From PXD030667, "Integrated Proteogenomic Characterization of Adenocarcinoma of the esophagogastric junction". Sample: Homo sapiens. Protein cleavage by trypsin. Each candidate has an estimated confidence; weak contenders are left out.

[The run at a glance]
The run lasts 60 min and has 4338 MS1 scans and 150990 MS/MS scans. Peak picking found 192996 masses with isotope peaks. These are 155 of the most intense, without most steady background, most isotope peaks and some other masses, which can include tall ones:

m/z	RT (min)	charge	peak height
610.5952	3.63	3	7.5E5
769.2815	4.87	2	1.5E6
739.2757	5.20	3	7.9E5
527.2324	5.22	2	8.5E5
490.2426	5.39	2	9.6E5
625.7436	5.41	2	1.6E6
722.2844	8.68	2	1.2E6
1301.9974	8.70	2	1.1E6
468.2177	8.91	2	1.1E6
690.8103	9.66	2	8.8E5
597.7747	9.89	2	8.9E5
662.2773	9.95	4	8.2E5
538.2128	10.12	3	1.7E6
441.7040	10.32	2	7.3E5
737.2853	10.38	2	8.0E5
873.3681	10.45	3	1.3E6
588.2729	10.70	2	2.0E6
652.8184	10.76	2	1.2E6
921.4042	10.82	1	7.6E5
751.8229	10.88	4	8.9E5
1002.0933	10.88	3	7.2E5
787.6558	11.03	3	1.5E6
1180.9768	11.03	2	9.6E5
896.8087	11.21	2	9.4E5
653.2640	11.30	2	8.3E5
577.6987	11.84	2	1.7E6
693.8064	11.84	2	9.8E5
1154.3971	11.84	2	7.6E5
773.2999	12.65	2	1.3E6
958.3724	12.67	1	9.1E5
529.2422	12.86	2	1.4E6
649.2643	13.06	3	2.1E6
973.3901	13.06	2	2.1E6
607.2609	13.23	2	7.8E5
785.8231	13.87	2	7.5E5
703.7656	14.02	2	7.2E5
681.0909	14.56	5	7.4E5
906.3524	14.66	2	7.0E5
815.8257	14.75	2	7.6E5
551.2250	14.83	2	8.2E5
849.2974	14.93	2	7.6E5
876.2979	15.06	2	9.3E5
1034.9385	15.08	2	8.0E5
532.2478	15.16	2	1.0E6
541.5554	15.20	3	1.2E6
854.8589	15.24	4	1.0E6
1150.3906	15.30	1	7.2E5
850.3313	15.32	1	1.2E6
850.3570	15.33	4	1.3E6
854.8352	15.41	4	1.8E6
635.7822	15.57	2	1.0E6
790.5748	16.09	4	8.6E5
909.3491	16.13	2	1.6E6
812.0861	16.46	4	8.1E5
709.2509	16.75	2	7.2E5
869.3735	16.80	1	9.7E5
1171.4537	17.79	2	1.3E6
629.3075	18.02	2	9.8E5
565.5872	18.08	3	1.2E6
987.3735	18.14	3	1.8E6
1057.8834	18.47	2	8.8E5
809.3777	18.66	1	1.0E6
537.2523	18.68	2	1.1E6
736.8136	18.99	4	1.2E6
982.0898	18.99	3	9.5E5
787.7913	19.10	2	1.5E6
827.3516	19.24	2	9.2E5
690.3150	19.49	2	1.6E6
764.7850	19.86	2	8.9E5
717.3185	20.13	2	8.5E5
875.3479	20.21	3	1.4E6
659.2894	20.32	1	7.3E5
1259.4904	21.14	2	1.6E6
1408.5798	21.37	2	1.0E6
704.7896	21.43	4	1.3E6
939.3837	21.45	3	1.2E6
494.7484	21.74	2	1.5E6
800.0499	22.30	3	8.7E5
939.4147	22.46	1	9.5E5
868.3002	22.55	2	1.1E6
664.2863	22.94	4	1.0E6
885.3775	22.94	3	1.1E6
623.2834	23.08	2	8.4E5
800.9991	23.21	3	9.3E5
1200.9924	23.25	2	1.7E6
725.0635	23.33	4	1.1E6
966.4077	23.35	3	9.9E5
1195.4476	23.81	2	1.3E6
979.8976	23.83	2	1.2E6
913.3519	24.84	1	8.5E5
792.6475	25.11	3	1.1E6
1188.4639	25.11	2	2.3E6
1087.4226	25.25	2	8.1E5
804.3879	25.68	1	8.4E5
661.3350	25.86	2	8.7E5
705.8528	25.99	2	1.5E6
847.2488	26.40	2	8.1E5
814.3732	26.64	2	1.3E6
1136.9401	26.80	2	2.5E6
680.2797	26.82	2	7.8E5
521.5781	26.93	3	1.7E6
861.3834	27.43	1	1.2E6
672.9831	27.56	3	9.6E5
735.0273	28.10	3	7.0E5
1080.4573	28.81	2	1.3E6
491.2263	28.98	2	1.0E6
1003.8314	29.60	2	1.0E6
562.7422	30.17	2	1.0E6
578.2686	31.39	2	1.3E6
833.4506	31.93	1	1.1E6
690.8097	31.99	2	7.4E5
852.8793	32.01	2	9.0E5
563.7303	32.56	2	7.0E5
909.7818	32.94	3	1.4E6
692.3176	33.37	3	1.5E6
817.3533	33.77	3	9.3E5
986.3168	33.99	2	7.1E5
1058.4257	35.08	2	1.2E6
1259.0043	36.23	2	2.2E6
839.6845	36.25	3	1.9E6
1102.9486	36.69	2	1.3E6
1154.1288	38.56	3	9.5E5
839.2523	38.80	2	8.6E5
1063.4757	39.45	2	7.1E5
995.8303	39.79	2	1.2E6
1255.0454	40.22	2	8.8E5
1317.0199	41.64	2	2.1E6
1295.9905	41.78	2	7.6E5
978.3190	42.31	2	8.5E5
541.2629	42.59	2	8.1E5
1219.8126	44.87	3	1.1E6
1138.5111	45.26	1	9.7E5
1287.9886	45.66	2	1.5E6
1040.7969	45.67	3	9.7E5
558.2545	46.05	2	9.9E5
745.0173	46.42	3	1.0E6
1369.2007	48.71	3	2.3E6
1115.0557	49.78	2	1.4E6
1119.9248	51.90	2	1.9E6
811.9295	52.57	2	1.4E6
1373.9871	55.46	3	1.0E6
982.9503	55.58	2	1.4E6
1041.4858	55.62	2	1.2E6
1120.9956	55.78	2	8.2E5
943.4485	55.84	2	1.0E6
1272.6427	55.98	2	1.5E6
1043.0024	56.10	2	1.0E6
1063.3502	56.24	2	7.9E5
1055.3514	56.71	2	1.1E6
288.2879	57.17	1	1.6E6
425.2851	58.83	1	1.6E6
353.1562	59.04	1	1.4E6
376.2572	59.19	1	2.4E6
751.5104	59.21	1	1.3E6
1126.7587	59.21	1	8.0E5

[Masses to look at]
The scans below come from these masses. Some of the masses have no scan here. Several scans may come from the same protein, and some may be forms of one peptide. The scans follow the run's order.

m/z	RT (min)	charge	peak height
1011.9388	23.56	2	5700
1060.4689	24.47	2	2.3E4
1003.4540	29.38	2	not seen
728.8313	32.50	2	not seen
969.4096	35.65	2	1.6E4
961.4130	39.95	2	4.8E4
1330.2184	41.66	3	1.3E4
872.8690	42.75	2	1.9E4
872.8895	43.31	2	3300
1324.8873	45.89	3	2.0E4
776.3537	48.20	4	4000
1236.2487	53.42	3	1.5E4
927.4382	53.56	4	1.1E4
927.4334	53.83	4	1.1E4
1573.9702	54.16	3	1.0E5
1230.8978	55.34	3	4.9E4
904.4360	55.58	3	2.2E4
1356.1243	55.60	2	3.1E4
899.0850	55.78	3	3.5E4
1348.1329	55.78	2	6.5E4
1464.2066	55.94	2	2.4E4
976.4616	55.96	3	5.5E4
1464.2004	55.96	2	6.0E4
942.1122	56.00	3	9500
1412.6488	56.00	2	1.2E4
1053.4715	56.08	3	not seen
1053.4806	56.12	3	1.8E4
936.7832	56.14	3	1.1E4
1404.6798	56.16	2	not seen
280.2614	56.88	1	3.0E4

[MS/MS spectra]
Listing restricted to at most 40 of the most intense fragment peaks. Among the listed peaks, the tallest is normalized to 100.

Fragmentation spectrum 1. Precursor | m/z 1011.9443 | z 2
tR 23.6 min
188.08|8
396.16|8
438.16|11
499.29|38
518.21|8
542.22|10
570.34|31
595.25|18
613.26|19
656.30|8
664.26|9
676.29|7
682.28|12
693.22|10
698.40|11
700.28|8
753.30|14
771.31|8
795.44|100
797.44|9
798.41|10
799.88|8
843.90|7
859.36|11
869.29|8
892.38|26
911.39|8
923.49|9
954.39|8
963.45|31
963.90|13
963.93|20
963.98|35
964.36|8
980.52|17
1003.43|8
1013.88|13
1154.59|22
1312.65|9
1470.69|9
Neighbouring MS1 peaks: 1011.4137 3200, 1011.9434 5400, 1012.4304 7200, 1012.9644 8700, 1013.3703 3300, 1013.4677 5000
Match: S(+79.97)QEQSASASSGQPQAPLNR (confidence 60%); SQEQS(+79.97)ASASSGQPQAPLNR (confidence 35%)
Protein: FK506-binding protein 15 (FKBP15, Q5T1M5)
Interpreted peaks under the best match:
499.29 y4
570.34 y5
698.40 y6
795.44 y7
923.49 y8
980.52 y9
1154.59 y11
1312.65 y13
1470.69 y15
799.88 y16^2
869.29 b8
542.22 b5-H3PO4
613.26 b6-H3PO4
693.22 b6-H2O
700.28 b7-H3PO4
771.31 b8-H3PO4
1003.43 precursor-NH3^2

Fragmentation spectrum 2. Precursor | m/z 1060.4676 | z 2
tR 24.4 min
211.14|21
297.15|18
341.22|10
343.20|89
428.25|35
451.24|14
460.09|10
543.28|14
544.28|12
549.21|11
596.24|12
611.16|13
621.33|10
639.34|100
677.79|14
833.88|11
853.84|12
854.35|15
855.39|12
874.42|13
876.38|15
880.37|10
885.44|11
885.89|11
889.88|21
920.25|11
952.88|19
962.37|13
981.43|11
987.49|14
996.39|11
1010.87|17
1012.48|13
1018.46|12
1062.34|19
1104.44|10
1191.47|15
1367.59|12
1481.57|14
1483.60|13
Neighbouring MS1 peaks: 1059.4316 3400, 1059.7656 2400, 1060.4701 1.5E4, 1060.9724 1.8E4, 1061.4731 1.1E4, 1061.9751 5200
Match: RPS(+79.97)QEQSASASSGQPQAPLN (confidence 45%); another sequence or form (confidence 55%)
Protein: FK506-binding protein 15 (FKBP15, Q5T1M5), if the peptide is right
Interpreted peaks:
343.20 y3
639.34 y6
549.21 b4
451.24 b4-H3PO4
1104.44 b10-H2O
1191.47 b11-H2O
596.24 b11-H2O^2
880.37 b17-H2O^2
297.15 int(PQA)

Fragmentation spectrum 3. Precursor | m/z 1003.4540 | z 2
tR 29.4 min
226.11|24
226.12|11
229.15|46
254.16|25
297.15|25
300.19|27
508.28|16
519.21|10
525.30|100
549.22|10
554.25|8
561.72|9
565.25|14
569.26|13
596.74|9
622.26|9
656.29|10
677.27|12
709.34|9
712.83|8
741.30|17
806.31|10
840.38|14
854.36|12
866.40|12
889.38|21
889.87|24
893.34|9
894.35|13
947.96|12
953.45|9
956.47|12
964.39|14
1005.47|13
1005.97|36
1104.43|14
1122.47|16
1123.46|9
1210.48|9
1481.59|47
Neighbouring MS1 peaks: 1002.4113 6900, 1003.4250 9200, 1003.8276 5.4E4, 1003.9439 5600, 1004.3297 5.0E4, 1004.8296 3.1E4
Match: RPS(+79.97)QEQSASASSGQPQAPL (confidence 98%)
Protein: FK506-binding protein 15 (FKBP15, Q5T1M5)
Interpreted peaks:
229.15 y2
300.19 y3
525.30 y5
254.16 b2
549.22 b4
806.31 b6
893.34 b7
964.39 b8
1122.47 b10
561.72 b10^2
677.27 b13^2
1481.59 b14
741.30 b14^2
889.38 b17^2
508.28 y5-NH3
866.40 b8-H3PO4
953.45 b9-H3PO4
1104.43 b10-H2O
596.74 b11-NH3^2
840.38 b17-H3PO4^2
297.15 int(PQA)

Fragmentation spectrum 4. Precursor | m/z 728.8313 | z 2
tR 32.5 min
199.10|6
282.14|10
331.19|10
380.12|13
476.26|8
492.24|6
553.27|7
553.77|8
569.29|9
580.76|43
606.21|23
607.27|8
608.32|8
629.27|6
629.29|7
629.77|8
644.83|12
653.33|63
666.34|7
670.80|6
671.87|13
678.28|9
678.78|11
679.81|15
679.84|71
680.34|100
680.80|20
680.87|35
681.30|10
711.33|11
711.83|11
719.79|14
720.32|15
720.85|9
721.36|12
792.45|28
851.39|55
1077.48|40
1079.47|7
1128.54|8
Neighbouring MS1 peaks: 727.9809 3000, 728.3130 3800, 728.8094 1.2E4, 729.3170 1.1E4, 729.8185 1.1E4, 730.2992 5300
Match: KGDS(+79.97)EAEALSEIK (confidence 55%); KGDSEAEALS(+79.97)EIK (confidence 5%); another sequence or form (confidence 40%)
Protein: FK506-binding protein 15 (FKBP15, Q5T1M5), if the peptide is right
Interpreted peaks under the best match:
476.26 y4
679.84 precursor-H3PO4^2
720.32 precursor-NH3^2
680.34 precursor-H3PO4^2 iso1

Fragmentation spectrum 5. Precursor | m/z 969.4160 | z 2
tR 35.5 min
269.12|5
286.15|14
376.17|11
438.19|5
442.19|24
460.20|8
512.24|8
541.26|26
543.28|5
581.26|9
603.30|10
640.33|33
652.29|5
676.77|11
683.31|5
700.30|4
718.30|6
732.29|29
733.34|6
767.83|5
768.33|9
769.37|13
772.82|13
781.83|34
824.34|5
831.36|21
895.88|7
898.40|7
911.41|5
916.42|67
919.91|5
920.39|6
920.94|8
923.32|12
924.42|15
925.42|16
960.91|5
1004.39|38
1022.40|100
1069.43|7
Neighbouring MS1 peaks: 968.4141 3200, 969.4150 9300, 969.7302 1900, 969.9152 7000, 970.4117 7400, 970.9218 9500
Match: ERPES(+79.97)PM(+15.99)VPSEQVVEE (confidence 99%)
Protein: FK506-binding protein 15 (FKBP15, Q5T1M5)
Interpreted peaks:
376.17 y3
603.30 y5
916.42 y8
286.15 b2
512.24 b4
923.32 b7
1022.40 b8
732.29 b12^2
781.83 b13^2
831.36 b14^2
895.88 b15^2
898.40 y8-H2O
269.12 b2-NH3
581.26 b5-H3PO4
924.42 b8-H3PO4
1004.39 b8-H2O
683.31 b12-H3PO4^2
772.82 b13-H2O^2
960.91 precursor-NH3^2
442.19 int(PSEQ)
640.33 int(PSEQVV)
925.42 b8-H3PO4 iso1

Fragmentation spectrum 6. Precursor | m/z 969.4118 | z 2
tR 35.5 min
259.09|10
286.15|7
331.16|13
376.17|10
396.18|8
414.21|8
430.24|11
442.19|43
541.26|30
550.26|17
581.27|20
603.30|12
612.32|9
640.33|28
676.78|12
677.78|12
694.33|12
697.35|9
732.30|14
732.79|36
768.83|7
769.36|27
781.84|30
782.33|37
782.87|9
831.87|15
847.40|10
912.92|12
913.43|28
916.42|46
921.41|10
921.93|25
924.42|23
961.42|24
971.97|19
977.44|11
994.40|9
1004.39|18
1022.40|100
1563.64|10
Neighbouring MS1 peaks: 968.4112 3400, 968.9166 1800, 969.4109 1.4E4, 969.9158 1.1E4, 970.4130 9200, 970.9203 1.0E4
Same precursor as scan 5 and at about the same time. Recurring here: that scan's b2, b8, b12^2, b13^2, y3, y5 and y8.
Match: ERPES(+79.97)PM(+15.99)VPSEQVVEE (confidence 90%)
Protein: FK506-binding protein 15 (FKBP15, Q5T1M5)
Interpreted peaks:
376.17 y3
603.30 y5
916.42 y8
286.15 b2
1022.40 b8
732.30 b12^2
781.84 b13^2
259.09 y2-H2O
581.27 b5-H3PO4
924.42 b8-H3PO4
1004.39 b8-H2O
994.40 a8
442.19 int(PSEQ)
541.26 int(PSEQV)
640.33 int(PSEQVV)
782.33 b13^2 iso1

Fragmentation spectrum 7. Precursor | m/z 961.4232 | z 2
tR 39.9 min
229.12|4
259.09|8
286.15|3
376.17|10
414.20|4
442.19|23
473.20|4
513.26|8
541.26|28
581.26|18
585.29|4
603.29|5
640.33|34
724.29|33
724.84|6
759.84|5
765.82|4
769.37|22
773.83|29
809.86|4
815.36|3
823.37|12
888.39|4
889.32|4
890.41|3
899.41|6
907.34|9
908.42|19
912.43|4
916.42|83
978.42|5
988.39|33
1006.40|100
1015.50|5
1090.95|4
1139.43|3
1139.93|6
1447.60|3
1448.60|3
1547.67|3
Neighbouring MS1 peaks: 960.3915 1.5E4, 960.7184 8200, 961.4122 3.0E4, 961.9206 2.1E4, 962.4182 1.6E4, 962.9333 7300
Relative to scan 6, this peptide measures about 15.98 Da lighter. Recurring here: that scan's b2, y3, y5 and y8. Shifted by that mass, divided by the ion's charge: scan 6's b8 to 1006.40, b12^2 to 724.29, b13^2 to 773.83.
Match: ERPES(+79.97)PMVPSEQVVEE (confidence 99%)
Protein: FK506-binding protein 15 (FKBP15, Q5T1M5)
Interpreted peaks:
376.17 y3
603.29 y5
916.42 y8
1015.50 y9
286.15 b2
907.34 b7
1006.40 b8
1447.60 b12
724.29 b12^2
773.83 b13^2
823.37 b14^2
259.09 y2-H2O
585.29 y5-H2O
899.41 y8-NH3
888.39 y15-NH3^2
581.26 b5-H3PO4
889.32 b7-H2O
908.42 b8-H3PO4
988.39 b8-H2O
724.84 b13-H3PO4^2
912.43 precursor-H3PO4^2
229.12 int(VE)
442.19 int(PSEQ)
541.26 int(PSEQV)
640.33 int(PSEQVV)
1448.60 b12 iso1

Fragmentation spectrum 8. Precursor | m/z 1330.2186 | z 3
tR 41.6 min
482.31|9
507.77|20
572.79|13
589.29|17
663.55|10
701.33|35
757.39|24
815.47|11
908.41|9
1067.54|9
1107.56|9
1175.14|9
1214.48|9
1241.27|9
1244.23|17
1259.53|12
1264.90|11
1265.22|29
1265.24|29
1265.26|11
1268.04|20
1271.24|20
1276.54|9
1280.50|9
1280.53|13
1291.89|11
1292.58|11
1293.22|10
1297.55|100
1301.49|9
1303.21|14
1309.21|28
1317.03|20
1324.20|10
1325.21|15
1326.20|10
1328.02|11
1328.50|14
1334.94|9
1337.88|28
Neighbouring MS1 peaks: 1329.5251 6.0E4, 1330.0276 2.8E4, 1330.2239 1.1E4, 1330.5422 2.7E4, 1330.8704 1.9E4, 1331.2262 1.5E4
Match: M(+15.99)VTLQLLNQQEQEKEES(+79.97)S(+79.97)S(+79.97)EEEEEKAEERPR (confidence 40%); another sequence or form (confidence 60%)
Protein: FK506-binding protein 15 (FKBP15, Q5T1M5), if the peptide is right
Interpreted peaks:
757.39 y6
507.77 y8^2
701.33 y11^2
589.29 b5
815.47 b7
1297.55 precursor-H3PO4^3
1324.20 precursor-H2O^3

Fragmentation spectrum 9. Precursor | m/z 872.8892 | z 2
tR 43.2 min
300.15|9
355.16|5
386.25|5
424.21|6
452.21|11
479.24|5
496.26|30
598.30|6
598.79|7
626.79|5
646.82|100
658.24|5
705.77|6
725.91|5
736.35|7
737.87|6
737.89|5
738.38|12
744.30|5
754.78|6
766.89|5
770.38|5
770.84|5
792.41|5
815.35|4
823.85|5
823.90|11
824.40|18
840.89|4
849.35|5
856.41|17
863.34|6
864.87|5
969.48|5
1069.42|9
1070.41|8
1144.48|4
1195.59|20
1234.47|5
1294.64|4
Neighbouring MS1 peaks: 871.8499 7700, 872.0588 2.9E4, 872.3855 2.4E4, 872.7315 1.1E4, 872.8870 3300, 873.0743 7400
Match: DGS(+79.97)LPPELSC(+57.02)IPSHR (confidence 90%)
Protein: FK506-binding protein 15 (FKBP15, Q5T1M5)
Interpreted peaks:
496.26 y4
856.41 y7
969.48 y8
1195.59 y10
598.30 y10^2
646.82 y11^2
479.24 y4-NH3
737.89 y13-H3PO4^2
355.16 b4-H3PO4
452.21 b5-H3PO4
823.90 precursor-H3PO4^2
824.40 precursor-H3PO4^2 iso1

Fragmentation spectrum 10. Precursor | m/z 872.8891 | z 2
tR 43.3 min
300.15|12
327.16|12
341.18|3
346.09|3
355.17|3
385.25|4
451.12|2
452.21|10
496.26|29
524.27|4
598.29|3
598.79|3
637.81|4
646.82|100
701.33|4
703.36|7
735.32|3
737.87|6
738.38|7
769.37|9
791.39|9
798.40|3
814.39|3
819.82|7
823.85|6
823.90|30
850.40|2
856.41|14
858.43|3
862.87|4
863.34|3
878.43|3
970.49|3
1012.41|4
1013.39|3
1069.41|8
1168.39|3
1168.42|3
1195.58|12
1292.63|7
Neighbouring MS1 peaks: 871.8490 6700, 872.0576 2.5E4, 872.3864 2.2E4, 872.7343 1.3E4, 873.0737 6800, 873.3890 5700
Same precursor as scan 9 and at about the same time. Recurring here: scan 9's y4, y7, y10, y10^2 and y11^2.
Match: DGS(+79.97)LPPELSC(+57.02)IPSHR (confidence 99%)
Protein: FK506-binding protein 15 (FKBP15, Q5T1M5)
Interpreted peaks:
496.26 y4
769.37 y6
856.41 y7
1195.58 y10
598.29 y10^2
1292.63 y11
646.82 y11^2
703.36 y12^2
637.81 y11-H2O^2
737.87 y13-H3PO4^2
452.21 b5-H3PO4
791.39 b8-H3PO4
823.90 precursor-H3PO4^2
524.27 int(PPELS)
598.79 y10^2 iso1

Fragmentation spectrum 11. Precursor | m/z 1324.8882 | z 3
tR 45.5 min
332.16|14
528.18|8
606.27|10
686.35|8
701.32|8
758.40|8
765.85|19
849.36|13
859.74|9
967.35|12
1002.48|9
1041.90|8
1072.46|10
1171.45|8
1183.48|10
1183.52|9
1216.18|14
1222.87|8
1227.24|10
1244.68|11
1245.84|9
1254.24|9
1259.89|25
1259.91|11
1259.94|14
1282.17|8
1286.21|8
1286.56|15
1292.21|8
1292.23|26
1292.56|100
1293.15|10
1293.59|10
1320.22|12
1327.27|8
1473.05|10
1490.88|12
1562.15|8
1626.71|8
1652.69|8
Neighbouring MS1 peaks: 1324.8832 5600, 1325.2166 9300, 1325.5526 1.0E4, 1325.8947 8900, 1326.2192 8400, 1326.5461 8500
Match: MVTLQLLNQQEQEKEES(+79.97)S(+79.97)S(+79.97)EEEEEKAEERPR (confidence 50%); another sequence or form (confidence 50%)
Protein: FK506-binding protein 15 (FKBP15, Q5T1M5), if the peptide is right
Interpreted peaks:
686.35 y5
701.32 y11^2
765.85 y12^2
849.36 y13^2
332.16 b3
967.35 y15-H3PO4^2
1292.23 precursor-H3PO4^3
1292.56 precursor-H3PO4^3 iso1

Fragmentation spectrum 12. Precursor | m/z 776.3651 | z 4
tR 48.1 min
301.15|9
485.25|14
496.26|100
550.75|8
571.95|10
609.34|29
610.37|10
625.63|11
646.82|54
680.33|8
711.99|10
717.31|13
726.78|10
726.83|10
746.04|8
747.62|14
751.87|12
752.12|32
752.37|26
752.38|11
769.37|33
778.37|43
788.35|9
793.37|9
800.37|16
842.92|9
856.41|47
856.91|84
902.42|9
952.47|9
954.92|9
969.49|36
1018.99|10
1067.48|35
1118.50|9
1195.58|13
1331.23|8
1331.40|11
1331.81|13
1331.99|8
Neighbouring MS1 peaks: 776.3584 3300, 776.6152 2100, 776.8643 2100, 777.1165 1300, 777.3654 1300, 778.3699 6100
Against scan 9, the neutral mass is about 1357.67 Da heavier. The peaks in common include scan 9's y4, y7, y8, y10 and y11^2.
Match: KGDSEAEALS(+79.97)EIKDGSLPPELSC(+57.02)IPSHR (confidence 55%); KGDSEAEALSEIKDGS(+79.97)LPPELSC(+57.02)IPSHR (confidence 30%)
Protein: FK506-binding protein 15 (FKBP15, Q5T1M5)
Interpreted peaks under the best match:
496.26 y4
609.34 y5
769.37 y6
856.41 y7
969.49 y8
485.25 y8^2
1195.58 y10
646.82 y11^2
301.15 b3
717.31 b7
1067.48 b20^2
711.99 b20^3
952.47 y8-NH3
800.37 b16-H3PO4^2
856.91 b17-H3PO4^2
751.87 precursor-H3PO4^4
752.12 precursor-H3PO4^4 iso1
752.37 precursor-H3PO4^4 iso2

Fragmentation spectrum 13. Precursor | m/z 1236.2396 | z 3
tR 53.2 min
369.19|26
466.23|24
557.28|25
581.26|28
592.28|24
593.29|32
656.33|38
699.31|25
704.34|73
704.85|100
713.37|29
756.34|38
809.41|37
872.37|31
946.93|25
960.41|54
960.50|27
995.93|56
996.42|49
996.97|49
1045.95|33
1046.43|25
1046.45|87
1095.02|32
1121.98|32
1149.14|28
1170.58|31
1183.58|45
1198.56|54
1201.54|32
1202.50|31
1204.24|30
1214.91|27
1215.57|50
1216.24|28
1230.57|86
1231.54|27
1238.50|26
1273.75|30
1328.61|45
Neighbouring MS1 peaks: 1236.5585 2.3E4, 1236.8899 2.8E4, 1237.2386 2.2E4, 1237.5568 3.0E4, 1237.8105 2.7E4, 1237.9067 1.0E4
Match: ERPES(+79.97)PM(+15.99)VPSEQVVEEAVPLPPQALTTSQDGHR (confidence 55%); ERPESPM(+15.99)VPS(+79.97)EQVVEEAVPLPPQALTTSQDGHR (confidence 5%); another sequence or form (confidence 40%)
Protein: FK506-binding protein 15 (FKBP15, Q5T1M5), if the peptide is right
Interpreted peaks under the best match:
369.19 y3
699.31 y6
704.34 y13^2
809.41 y15^2
960.41 b16^2
995.93 b17^2
581.26 b5-H3PO4
946.93 b17-H3PO4^2
1198.56 b22-H3PO4^2
1214.91 precursor-CH4SO^3
1230.57 precursor-NH3^3
704.85 y13^2 iso1

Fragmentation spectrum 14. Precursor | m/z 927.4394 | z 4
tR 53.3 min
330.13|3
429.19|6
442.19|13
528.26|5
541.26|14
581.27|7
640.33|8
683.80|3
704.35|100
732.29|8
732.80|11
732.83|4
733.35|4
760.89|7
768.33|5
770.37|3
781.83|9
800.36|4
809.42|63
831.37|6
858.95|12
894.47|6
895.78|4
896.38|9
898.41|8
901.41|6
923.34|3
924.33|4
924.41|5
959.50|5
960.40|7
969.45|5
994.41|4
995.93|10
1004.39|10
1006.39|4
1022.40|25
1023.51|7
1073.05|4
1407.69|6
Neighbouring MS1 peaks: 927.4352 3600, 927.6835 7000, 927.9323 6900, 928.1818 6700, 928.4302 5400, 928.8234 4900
Compared with scan 5, the neutral mass is about 1768.91 Da heavier. Shared peaks include scan 5's b7, b8, b12^2, b13^2 and b14^2.
Match: ERPES(+79.97)PM(+15.99)VPSEQVVEEAVPLPPQALTTSQDGHR (confidence 90%)
Protein: FK506-binding protein 15 (FKBP15, Q5T1M5)
Interpreted peaks:
800.36 y7
901.41 y8
1407.69 y13
704.35 y13^2
760.89 y14^2
809.42 y15^2
858.95 y16^2
894.47 y17^2
1023.51 y19^2
1073.05 y20^2
895.78 y25^3
923.34 b7
1022.40 b8
732.29 b12^2
781.83 b13^2
831.37 b14^2
960.40 b16^2
995.93 b17^2
581.27 b5-H3PO4
1004.39 b8-H2O
732.83 b13-H3PO4^2
994.41 a8
330.13 int(EEA)
429.19 int(VEEA)
442.19 int(PSEQ)
541.26 int(PSEQV)
640.33 int(PSEQVV)
732.80 b12^2 iso1
924.33 b7 iso1

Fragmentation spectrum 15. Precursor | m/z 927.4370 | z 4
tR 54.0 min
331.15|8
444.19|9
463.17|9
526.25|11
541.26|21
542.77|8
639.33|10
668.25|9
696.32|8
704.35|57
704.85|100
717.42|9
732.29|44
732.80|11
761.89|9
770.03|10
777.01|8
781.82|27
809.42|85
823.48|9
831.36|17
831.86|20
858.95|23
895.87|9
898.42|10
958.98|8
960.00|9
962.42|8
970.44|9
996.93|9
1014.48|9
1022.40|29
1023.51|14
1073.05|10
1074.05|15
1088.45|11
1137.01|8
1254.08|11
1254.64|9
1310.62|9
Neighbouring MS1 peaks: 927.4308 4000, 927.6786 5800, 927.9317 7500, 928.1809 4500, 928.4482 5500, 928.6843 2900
Same precursor as scan 14. The peaks in common include scan 14's b12^2, b13^2, b14^2, y13^2, y15^2, y16^2, y19^2 and y20^2.
Match: ERPES(+79.97)PM(+15.99)VPSEQVVEEAVPLPPQALTTSQDGHR (confidence 90%)
Protein: FK506-binding protein 15 (FKBP15, Q5T1M5)
Interpreted peaks:
1014.48 y9
1310.62 y12
704.35 y13^2
809.42 y15^2
858.95 y16^2
958.98 y18^2
1023.51 y19^2
1073.05 y20^2
1022.40 b8
732.29 b12^2
781.82 b13^2
831.36 b14^2
895.87 b15^2
541.26 int(PSEQV)
831.86 b14^2 iso1

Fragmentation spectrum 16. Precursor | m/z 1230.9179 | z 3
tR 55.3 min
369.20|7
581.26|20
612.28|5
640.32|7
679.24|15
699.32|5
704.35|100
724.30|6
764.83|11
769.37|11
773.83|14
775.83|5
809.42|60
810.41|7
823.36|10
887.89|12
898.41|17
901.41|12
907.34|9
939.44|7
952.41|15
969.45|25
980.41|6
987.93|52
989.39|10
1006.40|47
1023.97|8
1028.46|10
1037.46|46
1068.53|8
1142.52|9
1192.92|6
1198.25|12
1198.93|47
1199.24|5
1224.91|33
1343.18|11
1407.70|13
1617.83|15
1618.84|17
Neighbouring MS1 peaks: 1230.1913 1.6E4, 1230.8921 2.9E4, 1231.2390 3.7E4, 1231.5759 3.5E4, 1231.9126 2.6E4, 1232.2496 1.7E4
Against scan 15, the neutral mass is about 15.99 Da lighter. The peaks in common include that scan's y13^2 and y15^2. Moved by the same mass, divided by the ion's charge: that scan's b8 to 1006.40, b12^2 to 724.30, b13^2 to 773.83, b14^2 to 823.36, b15^2 to 887.89.
Match: ERPES(+79.97)PMVPSEQVVEEAVPLPPQALTTSQDGHR (confidence 90%)
Protein: FK506-binding protein 15 (FKBP15, Q5T1M5)
Interpreted peaks:
369.20 y3
612.28 y5
699.32 y6
901.41 y8
1407.70 y13
704.35 y13^2
1617.83 y15
809.42 y15^2
1343.18 y25^2
679.24 b5
907.34 b7
1006.40 b8
724.30 b12^2
773.83 b13^2
823.36 b14^2
887.89 b15^2
952.41 b16^2
987.93 b17^2
1037.46 b18^2
1142.52 b20^2
581.26 b5-H3PO4
764.83 b13-H2O^2
1028.46 b18-H2O^2
1198.25 precursor-H3PO4^3
1224.91 precursor-H2O^3
640.32 int(PSEQVV)
1618.84 y15 iso1

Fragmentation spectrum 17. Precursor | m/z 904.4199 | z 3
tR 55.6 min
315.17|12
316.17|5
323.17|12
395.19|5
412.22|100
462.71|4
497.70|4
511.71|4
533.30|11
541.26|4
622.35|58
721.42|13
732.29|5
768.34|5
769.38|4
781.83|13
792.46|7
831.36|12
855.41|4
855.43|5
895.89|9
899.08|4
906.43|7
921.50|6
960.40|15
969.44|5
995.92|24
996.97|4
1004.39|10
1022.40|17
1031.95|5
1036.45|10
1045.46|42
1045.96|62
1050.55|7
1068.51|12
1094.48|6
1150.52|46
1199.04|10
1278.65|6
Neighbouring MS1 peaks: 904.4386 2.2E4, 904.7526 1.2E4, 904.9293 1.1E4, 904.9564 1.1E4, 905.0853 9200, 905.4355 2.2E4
Against scan 5, this peptide measures about 773.42 Da heavier. Recurring here: scan 5's b8, b12^2, b13^2, b14^2 and b15^2.
Match: ERPES(+79.97)PM(+15.99)VPSEQVVEEAVPLPPQA (confidence 90%)
Protein: FK506-binding protein 15 (FKBP15, Q5T1M5)
Interpreted peaks:
315.17 y3
412.22 y4
622.35 y6
721.42 y7
792.46 y8
921.50 y9
1050.55 y10
1022.40 b8
511.71 b8^2
732.29 b12^2
781.83 b13^2
831.36 b14^2
895.89 b15^2
960.40 b16^2
995.92 b17^2
1045.46 b18^2
1150.52 b20^2
1199.04 b21^2
395.19 y4-NH3
1004.39 b8-H2O
462.71 b8-H3PO4^2
1036.45 b18-H2O^2
323.17 int(PPQ)
533.30 int(PLPPQ)
541.26 int(PSEQV)
1045.96 b18^2 iso1

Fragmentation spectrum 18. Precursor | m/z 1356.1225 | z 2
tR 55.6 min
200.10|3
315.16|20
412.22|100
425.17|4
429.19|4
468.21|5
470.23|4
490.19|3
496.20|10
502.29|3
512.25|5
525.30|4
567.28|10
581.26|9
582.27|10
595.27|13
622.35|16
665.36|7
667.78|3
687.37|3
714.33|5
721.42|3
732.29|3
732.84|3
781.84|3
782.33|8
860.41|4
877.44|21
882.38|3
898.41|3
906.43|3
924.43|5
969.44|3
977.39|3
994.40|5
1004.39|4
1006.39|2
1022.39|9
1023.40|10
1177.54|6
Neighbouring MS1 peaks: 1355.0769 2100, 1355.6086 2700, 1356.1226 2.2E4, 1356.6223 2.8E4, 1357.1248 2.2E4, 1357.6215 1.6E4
Same neutral mass as scan 17, at another charge and at about the same time. Shared peaks include that scan's b8, b12^2, b13^2, y3, y4, y6 and y7.
Match: ERPES(+79.97)PM(+15.99)VPSEQVVEEAVPLPPQA (confidence 90%)
Protein: FK506-binding protein 15 (FKBP15, Q5T1M5)
Interpreted peaks:
315.16 y3
412.22 y4
525.30 y5
622.35 y6
721.42 y7
512.25 b4
1022.39 b8
732.29 b12^2
781.84 b13^2
200.10 y2-H2O
581.26 b5-H3PO4
924.43 b8-H3PO4
1004.39 b8-H2O
732.84 b13-H3PO4^2
994.40 a8
1023.40 b8 iso1

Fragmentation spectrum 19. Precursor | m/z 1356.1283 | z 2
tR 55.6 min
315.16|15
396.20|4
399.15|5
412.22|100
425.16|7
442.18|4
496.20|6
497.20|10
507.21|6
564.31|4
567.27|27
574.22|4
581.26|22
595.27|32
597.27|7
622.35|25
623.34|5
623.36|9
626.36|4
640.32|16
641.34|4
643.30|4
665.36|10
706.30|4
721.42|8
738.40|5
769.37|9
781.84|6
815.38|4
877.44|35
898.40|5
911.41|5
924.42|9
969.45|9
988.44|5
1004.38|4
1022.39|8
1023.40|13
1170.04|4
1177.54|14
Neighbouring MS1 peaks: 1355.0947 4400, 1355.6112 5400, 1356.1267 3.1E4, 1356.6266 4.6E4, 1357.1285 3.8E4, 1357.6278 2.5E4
The same neutral mass as scan 17, at another charge and at about the same time. Recurring here: that scan's b8, y3, y4, y6 and y7.
Match: ERPES(+79.97)PM(+15.99)VPSEQVVEEAVPLPPQA (confidence 90%)
Protein: FK506-binding protein 15 (FKBP15, Q5T1M5)
Interpreted peaks:
315.16 y3
412.22 y4
622.35 y6
721.42 y7
1022.39 b8
581.26 b5-H3PO4
924.42 b8-H3PO4
1004.38 b8-H2O
911.41 b16-H3PO4^2
640.32 int(PSEQVV)

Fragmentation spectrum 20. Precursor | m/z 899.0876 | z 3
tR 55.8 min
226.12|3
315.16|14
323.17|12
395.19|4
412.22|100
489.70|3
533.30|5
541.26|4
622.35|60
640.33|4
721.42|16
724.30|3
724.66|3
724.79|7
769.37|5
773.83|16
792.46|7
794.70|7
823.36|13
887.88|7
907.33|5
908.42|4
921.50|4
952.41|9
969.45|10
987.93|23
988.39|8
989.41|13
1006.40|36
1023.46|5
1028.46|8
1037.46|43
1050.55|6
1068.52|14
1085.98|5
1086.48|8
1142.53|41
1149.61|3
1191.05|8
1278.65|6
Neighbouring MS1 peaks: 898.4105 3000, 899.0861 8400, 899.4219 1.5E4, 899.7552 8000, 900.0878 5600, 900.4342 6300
Against scan 18, this peptide measures about 15.99 Da lighter. Recurring here: that scan's y3, y4, y6 and y7. Shifted by that mass, divided by the ion's charge: scan 18's b8 to 1006.40, b12^2 to 724.30, b13^2 to 773.83.
Match: ERPES(+79.97)PMVPSEQVVEEAVPLPPQA (confidence 99%)
Protein: FK506-binding protein 15 (FKBP15, Q5T1M5)
Interpreted peaks:
315.16 y3
412.22 y4
622.35 y6
721.42 y7
792.46 y8
921.50 y9
1050.55 y10
1149.61 y11
907.33 b7
1006.40 b8
724.30 b12^2
773.83 b13^2
823.36 b14^2
887.88 b15^2
952.41 b16^2
987.93 b17^2
1037.46 b18^2
1085.98 b19^2
1142.53 b20^2
1191.05 b21^2
395.19 y4-NH3
908.42 b8-H3PO4
988.39 b8-H2O
1028.46 b18-H2O^2
226.12 int(PQ)
323.17 int(PPQ)
533.30 int(PLPPQ)
541.26 int(PSEQV)
640.33 int(PSEQVV)
1086.48 b19^2 iso1

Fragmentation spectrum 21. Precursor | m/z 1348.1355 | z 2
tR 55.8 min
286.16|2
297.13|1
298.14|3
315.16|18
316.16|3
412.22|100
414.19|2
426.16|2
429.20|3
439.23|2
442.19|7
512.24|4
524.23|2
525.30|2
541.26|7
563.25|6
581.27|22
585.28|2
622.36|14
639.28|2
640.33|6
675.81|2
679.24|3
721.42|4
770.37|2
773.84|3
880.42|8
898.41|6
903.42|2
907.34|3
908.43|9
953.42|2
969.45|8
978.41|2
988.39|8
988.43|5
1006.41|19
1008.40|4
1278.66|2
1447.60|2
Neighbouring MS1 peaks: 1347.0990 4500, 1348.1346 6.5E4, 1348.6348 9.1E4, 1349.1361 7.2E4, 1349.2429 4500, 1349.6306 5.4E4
Same neutral mass as scan 20, in a different charge state and at about the same time. Recurring here: scan 20's b7, b8, b13^2, y3, y4, y6 and y7.
Match: ERPES(+79.97)PMVPSEQVVEEAVPLPPQA (confidence 99%)
Protein: FK506-binding protein 15 (FKBP15, Q5T1M5)
Interpreted peaks:
315.16 y3
412.22 y4
525.30 y5
622.36 y6
721.42 y7
512.24 b4
679.24 b5
907.34 b7
1006.41 b8
1447.60 b12
773.84 b13^2
298.14 y3-NH3
581.27 b5-H3PO4
908.43 b8-H3PO4
988.39 b8-H2O
903.42 b16-H3PO4^2
978.41 a8
429.20 int(VEEA)
442.19 int(PSEQ)
541.26 int(PSEQV)
640.33 int(PSEQVV)

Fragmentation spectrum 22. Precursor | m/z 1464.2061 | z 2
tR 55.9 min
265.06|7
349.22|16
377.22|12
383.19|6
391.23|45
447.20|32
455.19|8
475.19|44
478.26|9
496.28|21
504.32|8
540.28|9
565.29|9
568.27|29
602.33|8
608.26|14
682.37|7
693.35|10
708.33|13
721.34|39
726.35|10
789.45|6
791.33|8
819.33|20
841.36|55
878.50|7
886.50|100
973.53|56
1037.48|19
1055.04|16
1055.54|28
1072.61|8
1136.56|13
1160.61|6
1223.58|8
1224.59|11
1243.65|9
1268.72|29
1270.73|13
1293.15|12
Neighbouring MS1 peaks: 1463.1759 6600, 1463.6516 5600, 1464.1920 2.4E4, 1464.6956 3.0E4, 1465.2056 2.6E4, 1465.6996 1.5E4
Match: DSAAPS(+79.97)PIPGADNLSADPVVSPPTSIPFK (confidence 70%); DS(+79.97)AAPSPIPGADNLSADPVVSPPTSIPFK (confidence 20%)
Protein: FK506-binding protein 15 (FKBP15, Q5T1M5)
Interpreted peaks under the best match:
391.23 y3
504.32 y4
789.45 y7
886.50 y8
973.53 y9
1072.61 y10
1268.72 y12
1055.04 y21^2
819.33 b8
608.26 b7-H3PO4
721.34 b8-H3PO4
791.33 a8
265.06 int(PS(+79.97))
383.19 int(ADPV)
455.19 int(PGADN)
475.19 int(PS(+79.97)PI)
496.28 int(PPTSI)
568.27 int(PGADNL)
1055.54 y21^2 iso1

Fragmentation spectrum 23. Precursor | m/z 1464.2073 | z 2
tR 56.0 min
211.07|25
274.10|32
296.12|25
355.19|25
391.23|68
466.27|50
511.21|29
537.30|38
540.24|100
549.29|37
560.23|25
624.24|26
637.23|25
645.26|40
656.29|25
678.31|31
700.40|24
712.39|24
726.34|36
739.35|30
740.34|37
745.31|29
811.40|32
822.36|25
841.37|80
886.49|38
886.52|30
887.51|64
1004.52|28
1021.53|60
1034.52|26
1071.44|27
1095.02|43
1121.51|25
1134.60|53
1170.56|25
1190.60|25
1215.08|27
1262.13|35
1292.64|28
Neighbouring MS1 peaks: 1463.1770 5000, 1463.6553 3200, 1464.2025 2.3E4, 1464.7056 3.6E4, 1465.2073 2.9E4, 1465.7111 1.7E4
Match: DSAAPSPIPGADNLSADPVVS(+79.97)PPTSIPFK (confidence 55%); another sequence or form (confidence 45%)
Protein: FK506-binding protein 15 (FKBP15, Q5T1M5), if the peptide is right
Interpreted peaks:
391.23 y3
886.49 y8
1095.02 y21^2
274.10 b3
739.35 b8
511.21 b6-H2O

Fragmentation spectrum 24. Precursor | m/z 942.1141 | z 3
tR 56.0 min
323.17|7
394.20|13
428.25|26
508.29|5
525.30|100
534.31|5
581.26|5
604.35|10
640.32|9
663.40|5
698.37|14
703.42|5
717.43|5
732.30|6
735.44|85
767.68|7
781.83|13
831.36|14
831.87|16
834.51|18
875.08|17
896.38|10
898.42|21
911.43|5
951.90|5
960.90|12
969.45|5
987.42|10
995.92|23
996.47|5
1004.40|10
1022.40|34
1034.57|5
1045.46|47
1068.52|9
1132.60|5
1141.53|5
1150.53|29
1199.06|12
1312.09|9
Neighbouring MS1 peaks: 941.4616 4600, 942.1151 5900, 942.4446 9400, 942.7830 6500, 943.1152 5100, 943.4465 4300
Compared with scan 19, this peptide measures about 113.08 Da heavier. Shared peaks include that scan's b8. Moved by the same mass: scan 19's y3 to 428.25 (y4 here), y4 to 525.30 (y5 here), y6 to 735.44 (y7 here), y7 to 834.51 (y8 here).
Match: ERPES(+79.97)PM(+15.99)VPSEQVVEEAVPLPPQAL (confidence 90%)
Protein: FK506-binding protein 15 (FKBP15, Q5T1M5)
Interpreted peaks:
428.25 y4
525.30 y5
735.44 y7
834.51 y8
1022.40 b8
732.30 b12^2
781.83 b13^2
831.36 b14^2
995.92 b17^2
1045.46 b18^2
1150.53 b20^2
1199.06 b21^2
581.26 b5-H3PO4
951.90 b16-NH3^2
987.42 b17-NH3^2
996.47 b18-H3PO4^2
1141.53 b20-H2O^2
831.87 b14^2 iso1

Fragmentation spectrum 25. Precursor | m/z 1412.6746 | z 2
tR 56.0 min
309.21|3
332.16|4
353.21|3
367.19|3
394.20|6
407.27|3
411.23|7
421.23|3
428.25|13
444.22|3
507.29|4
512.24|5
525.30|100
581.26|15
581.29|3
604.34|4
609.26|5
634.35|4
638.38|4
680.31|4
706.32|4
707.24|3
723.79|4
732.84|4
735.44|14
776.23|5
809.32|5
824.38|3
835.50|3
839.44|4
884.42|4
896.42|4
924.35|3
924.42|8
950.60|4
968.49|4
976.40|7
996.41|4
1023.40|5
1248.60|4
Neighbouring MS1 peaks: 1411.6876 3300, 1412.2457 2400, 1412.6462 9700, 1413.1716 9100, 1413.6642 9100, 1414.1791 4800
The same neutral mass as scan 24, in a different charge state and at about the same time. Recurring here: that scan's y4, y5 and y7.
Match: ERPES(+79.97)PM(+15.99)VPSEQVVEEAVPLPPQAL (confidence 80%); ERPESPM(+15.99)VPS(+79.97)EQVVEEAVPLPPQAL (confidence 5%)
Protein: FK506-binding protein 15 (FKBP15, Q5T1M5)
Interpreted peaks under the best match:
428.25 y4
525.30 y5
638.38 y6
735.44 y7
512.24 b4
581.26 b5-H3PO4
924.42 b8-H3PO4
732.84 b13-H3PO4^2
604.34 int(PLPPQA)

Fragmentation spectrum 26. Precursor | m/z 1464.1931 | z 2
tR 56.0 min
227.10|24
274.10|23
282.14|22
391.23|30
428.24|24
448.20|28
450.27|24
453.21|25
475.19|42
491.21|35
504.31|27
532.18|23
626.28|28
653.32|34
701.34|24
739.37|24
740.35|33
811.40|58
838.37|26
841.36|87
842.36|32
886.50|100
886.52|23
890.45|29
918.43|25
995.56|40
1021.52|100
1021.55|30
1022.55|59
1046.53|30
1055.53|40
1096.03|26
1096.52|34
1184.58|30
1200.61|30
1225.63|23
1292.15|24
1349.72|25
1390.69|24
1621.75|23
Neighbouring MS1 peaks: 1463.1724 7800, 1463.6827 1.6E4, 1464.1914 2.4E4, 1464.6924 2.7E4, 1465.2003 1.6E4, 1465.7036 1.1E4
Match: DSAAPSPIPGADNLSADPVVS(+79.97)PPTSIPFK (confidence 85%); another sequence or form (confidence 15%)
Protein: FK506-binding protein 15 (FKBP15, Q5T1M5)
Interpreted peaks:
391.23 y3
886.50 y8
811.40 y15^2
1292.15 y25^2
274.10 b3
626.28 b7
739.37 b8

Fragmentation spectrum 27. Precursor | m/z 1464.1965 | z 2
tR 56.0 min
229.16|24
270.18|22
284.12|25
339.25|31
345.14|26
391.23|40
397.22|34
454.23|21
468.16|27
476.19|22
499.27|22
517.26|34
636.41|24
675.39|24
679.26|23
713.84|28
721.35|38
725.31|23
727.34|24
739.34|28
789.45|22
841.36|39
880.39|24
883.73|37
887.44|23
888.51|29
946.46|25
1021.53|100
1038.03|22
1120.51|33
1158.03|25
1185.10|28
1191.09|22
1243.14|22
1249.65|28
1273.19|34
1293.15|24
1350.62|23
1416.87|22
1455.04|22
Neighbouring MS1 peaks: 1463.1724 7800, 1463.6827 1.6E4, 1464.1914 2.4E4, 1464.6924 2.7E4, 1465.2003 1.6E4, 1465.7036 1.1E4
Match: DSAAPSPIPGADNLSADPVVS(+79.97)PPTSIPFK (confidence 50%); another sequence or form (confidence 50%)
Protein: FK506-binding protein 15 (FKBP15, Q5T1M5), if the peptide is right
Interpreted peaks:
391.23 y3
789.45 y7
345.14 b4
1191.09 y23-H2O^2
1243.14 y25-H3PO4^2
721.35 b8-H2O
946.46 b11-H2O

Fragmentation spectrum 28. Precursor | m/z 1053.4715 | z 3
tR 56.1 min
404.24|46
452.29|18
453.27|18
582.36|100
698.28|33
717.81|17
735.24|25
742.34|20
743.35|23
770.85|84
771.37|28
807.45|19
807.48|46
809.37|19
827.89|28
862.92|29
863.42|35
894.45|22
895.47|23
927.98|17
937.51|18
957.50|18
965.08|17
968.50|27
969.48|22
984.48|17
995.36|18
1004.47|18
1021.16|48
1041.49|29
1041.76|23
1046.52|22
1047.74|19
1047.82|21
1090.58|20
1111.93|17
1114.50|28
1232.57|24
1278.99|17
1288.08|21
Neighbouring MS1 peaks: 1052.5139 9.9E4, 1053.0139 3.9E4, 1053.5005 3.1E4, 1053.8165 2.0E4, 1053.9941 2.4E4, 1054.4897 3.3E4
Match: LSLTS(+79.97)DPEEGDPLALGPES(+79.97)PGEPQPPQLK (confidence 25%); LS(+79.97)LTSDPEEGDPLALGPES(+79.97)PGEPQPPQLK (confidence 20%); LSLT(+79.97)SDPEEGDPLALGPES(+79.97)PGEPQPPQLK (confidence 10%); another sequence or form (confidence 45%)
Protein: FK506-binding protein 15 (FKBP15, Q5T1M5), if the peptide is right
Interpreted peaks under the best match:
582.36 y5
807.48 y7
404.24 y7^2
1090.58 y10
742.34 y13^2
770.85 y14^2
862.92 y16^2
1047.82 precursor-NH3^3
452.29 int(PLALG)
863.42 y16^2 iso1

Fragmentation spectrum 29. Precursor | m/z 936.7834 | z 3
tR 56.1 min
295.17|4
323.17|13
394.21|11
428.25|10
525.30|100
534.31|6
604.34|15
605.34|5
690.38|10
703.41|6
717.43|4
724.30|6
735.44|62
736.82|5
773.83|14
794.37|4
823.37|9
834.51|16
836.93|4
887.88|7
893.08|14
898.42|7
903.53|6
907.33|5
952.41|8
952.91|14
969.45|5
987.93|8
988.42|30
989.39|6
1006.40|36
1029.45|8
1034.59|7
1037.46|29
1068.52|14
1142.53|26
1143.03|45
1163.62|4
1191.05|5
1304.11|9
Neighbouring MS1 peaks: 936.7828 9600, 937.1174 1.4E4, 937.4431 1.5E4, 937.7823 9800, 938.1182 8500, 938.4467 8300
Against scan 24, the neutral mass is about 15.99 Da lighter. The peaks in common include that scan's y4, y5, y7 and y8. Shifted by that mass, divided by the ion's charge: scan 24's b8 to 1006.40, b12^2 to 724.30, b13^2 to 773.83, b14^2 to 823.37, b17^2 to 987.93.
Match: ERPES(+79.97)PMVPSEQVVEEAVPLPPQAL (confidence 90%)
Protein: FK506-binding protein 15 (FKBP15, Q5T1M5)
Interpreted peaks:
428.25 y4
525.30 y5
735.44 y7
834.51 y8
1034.59 y10
1163.62 y11
907.33 b7
1006.40 b8
724.30 b12^2
773.83 b13^2
823.37 b14^2
887.88 b15^2
952.41 b16^2
987.93 b17^2
1037.46 b18^2
1142.53 b20^2
1191.05 b21^2
323.17 int(PPQ)
394.21 int(PPQA)
604.34 int(PLPPQA)
952.91 b16^2 iso1
1143.03 b20^2 iso1

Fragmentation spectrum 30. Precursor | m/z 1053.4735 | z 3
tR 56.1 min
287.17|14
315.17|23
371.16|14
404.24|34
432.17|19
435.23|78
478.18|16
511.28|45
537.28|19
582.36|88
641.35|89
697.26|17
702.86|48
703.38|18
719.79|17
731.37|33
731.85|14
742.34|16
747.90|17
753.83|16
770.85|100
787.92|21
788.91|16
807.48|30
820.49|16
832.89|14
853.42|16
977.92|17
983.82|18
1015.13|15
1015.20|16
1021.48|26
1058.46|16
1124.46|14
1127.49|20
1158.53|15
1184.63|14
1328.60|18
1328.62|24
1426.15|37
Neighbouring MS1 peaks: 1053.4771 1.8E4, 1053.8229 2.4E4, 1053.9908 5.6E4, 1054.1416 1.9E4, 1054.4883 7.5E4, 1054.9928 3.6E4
Match: LSLTS(+79.97)DPEEGDPLALGPES(+79.97)PGEPQPPQLK (confidence 30%); LS(+79.97)LTSDPEEGDPLALGPES(+79.97)PGEPQPPQLK (confidence 20%); LSLT(+79.97)SDPEEGDPLALGPES(+79.97)PGEPQPPQLK (confidence 10%); another sequence or form (confidence 40%)
Protein: FK506-binding protein 15 (FKBP15, Q5T1M5), if the peptide is right
Interpreted peaks under the best match:
582.36 y5
807.48 y7
404.24 y7^2
742.34 y13^2
770.85 y14^2
537.28 y10-NH3^2

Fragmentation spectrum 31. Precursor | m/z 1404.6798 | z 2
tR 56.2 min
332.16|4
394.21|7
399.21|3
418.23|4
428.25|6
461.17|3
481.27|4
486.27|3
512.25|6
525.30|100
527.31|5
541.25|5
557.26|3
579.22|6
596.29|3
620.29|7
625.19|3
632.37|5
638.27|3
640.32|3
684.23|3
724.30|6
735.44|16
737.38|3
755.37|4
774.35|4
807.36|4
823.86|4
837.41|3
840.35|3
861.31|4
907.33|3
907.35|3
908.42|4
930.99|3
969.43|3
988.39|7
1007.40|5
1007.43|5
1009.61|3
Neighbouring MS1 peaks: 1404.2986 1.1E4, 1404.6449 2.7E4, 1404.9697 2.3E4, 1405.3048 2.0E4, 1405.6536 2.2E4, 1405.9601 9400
The same neutral mass as scan 29, in a different charge state and at about the same time. Shared peaks include that scan's b7, b12^2, y4, y5 and y7.
Match: ERPES(+79.97)PMVPSEQVVEEAVPLPPQAL (confidence 90%)
Protein: FK506-binding protein 15 (FKBP15, Q5T1M5)
Interpreted peaks:
428.25 y4
525.30 y5
735.44 y7
512.25 b4
907.33 b7
724.30 b12^2
908.42 b8-H3PO4
988.39 b8-H2O
394.21 int(PPQA)

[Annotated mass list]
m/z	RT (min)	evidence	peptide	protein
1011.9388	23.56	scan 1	S(+79.97)QEQSASASSGQPQAPLNR (site uncertain)	FKBP15
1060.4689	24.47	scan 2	RPS(+79.97)QEQSASASSGQPQAPLN (only a guess)	FKBP15, if the peptide is right
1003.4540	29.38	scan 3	RPS(+79.97)QEQSASASSGQPQAPL	FKBP15
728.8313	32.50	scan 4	KGDS(+79.97)EAEALSEIK (uncertain)	FKBP15, if the peptide is right
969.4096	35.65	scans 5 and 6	ERPES(+79.97)PM(+15.99)VPSEQVVEE	FKBP15
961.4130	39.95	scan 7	ERPES(+79.97)PMVPSEQVVEE	FKBP15
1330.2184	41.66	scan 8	M(+15.99)VTLQLLNQQEQEKEES(+79.97)S(+79.97)S(+79.97)EEEEEKAEERPR (only a guess)	FKBP15, if the peptide is right
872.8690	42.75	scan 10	DGS(+79.97)LPPELSC(+57.02)IPSHR	FKBP15
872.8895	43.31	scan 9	DGS(+79.97)LPPELSC(+57.02)IPSHR	FKBP15
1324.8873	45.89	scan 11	MVTLQLLNQQEQEKEES(+79.97)S(+79.97)S(+79.97)EEEEEKAEERPR (only a guess)	FKBP15, if the peptide is right
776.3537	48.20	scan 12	KGDSEAEALS(+79.97)EIKDGSLPPELSC(+57.02)IPSHR (site uncertain)	FKBP15
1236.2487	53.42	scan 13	ERPES(+79.97)PM(+15.99)VPSEQVVEEAVPLPPQALTTSQDGHR (uncertain)	FKBP15, if the peptide is right
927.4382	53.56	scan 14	ERPES(+79.97)PM(+15.99)VPSEQVVEEAVPLPPQALTTSQDGHR	FKBP15
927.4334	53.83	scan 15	ERPES(+79.97)PM(+15.99)VPSEQVVEEAVPLPPQALTTSQDGHR	FKBP15
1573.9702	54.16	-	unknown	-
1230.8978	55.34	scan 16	ERPES(+79.97)PMVPSEQVVEEAVPLPPQALTTSQDGHR	FKBP15
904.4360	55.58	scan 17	ERPES(+79.97)PM(+15.99)VPSEQVVEEAVPLPPQA	FKBP15
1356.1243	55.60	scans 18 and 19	ERPES(+79.97)PM(+15.99)VPSEQVVEEAVPLPPQA	FKBP15
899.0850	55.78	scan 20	ERPES(+79.97)PMVPSEQVVEEAVPLPPQA	FKBP15
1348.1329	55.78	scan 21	ERPES(+79.97)PMVPSEQVVEEAVPLPPQA	FKBP15
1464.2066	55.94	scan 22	DSAAPS(+79.97)PIPGADNLSADPVVSPPTSIPFK (site uncertain)	FKBP15
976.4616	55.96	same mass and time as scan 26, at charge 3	DSAAPSPIPGADNLSADPVVS(+79.97)PPTSIPFK	FKBP15
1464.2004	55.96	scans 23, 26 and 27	DSAAPSPIPGADNLSADPVVS(+79.97)PPTSIPFK	FKBP15
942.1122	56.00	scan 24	ERPES(+79.97)PM(+15.99)VPSEQVVEEAVPLPPQAL	FKBP15
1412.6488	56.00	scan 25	ERPES(+79.97)PM(+15.99)VPSEQVVEEAVPLPPQAL (site uncertain)	FKBP15
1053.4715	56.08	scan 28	LSLTS(+79.97)DPEEGDPLALGPES(+79.97)PGEPQPPQLK (only a guess)	FKBP15, if the peptide is right
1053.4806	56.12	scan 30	LSLTS(+79.97)DPEEGDPLALGPES(+79.97)PGEPQPPQLK (only a guess)	FKBP15, if the peptide is right
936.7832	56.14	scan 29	ERPES(+79.97)PMVPSEQVVEEAVPLPPQAL	FKBP15
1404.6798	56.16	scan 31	ERPES(+79.97)PMVPSEQVVEEAVPLPPQAL	FKBP15
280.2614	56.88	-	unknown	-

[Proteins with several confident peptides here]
- Scans 1, 3, 5, 6, 7, 9, 10, 12, 14, 15, 16, 17, 18, 19, 20, 21, 22, 24, 25, 26, 29 and 31: 9 peptides of FK506-binding protein 15 (FKBP15, Q5T1M5). These scans cover residues 306-334, 954-1007 and 1009-1036 of its 1219 residues. Scans 2, 4, 8, 11, 13, 23, 27, 28 and 30 may belong here too.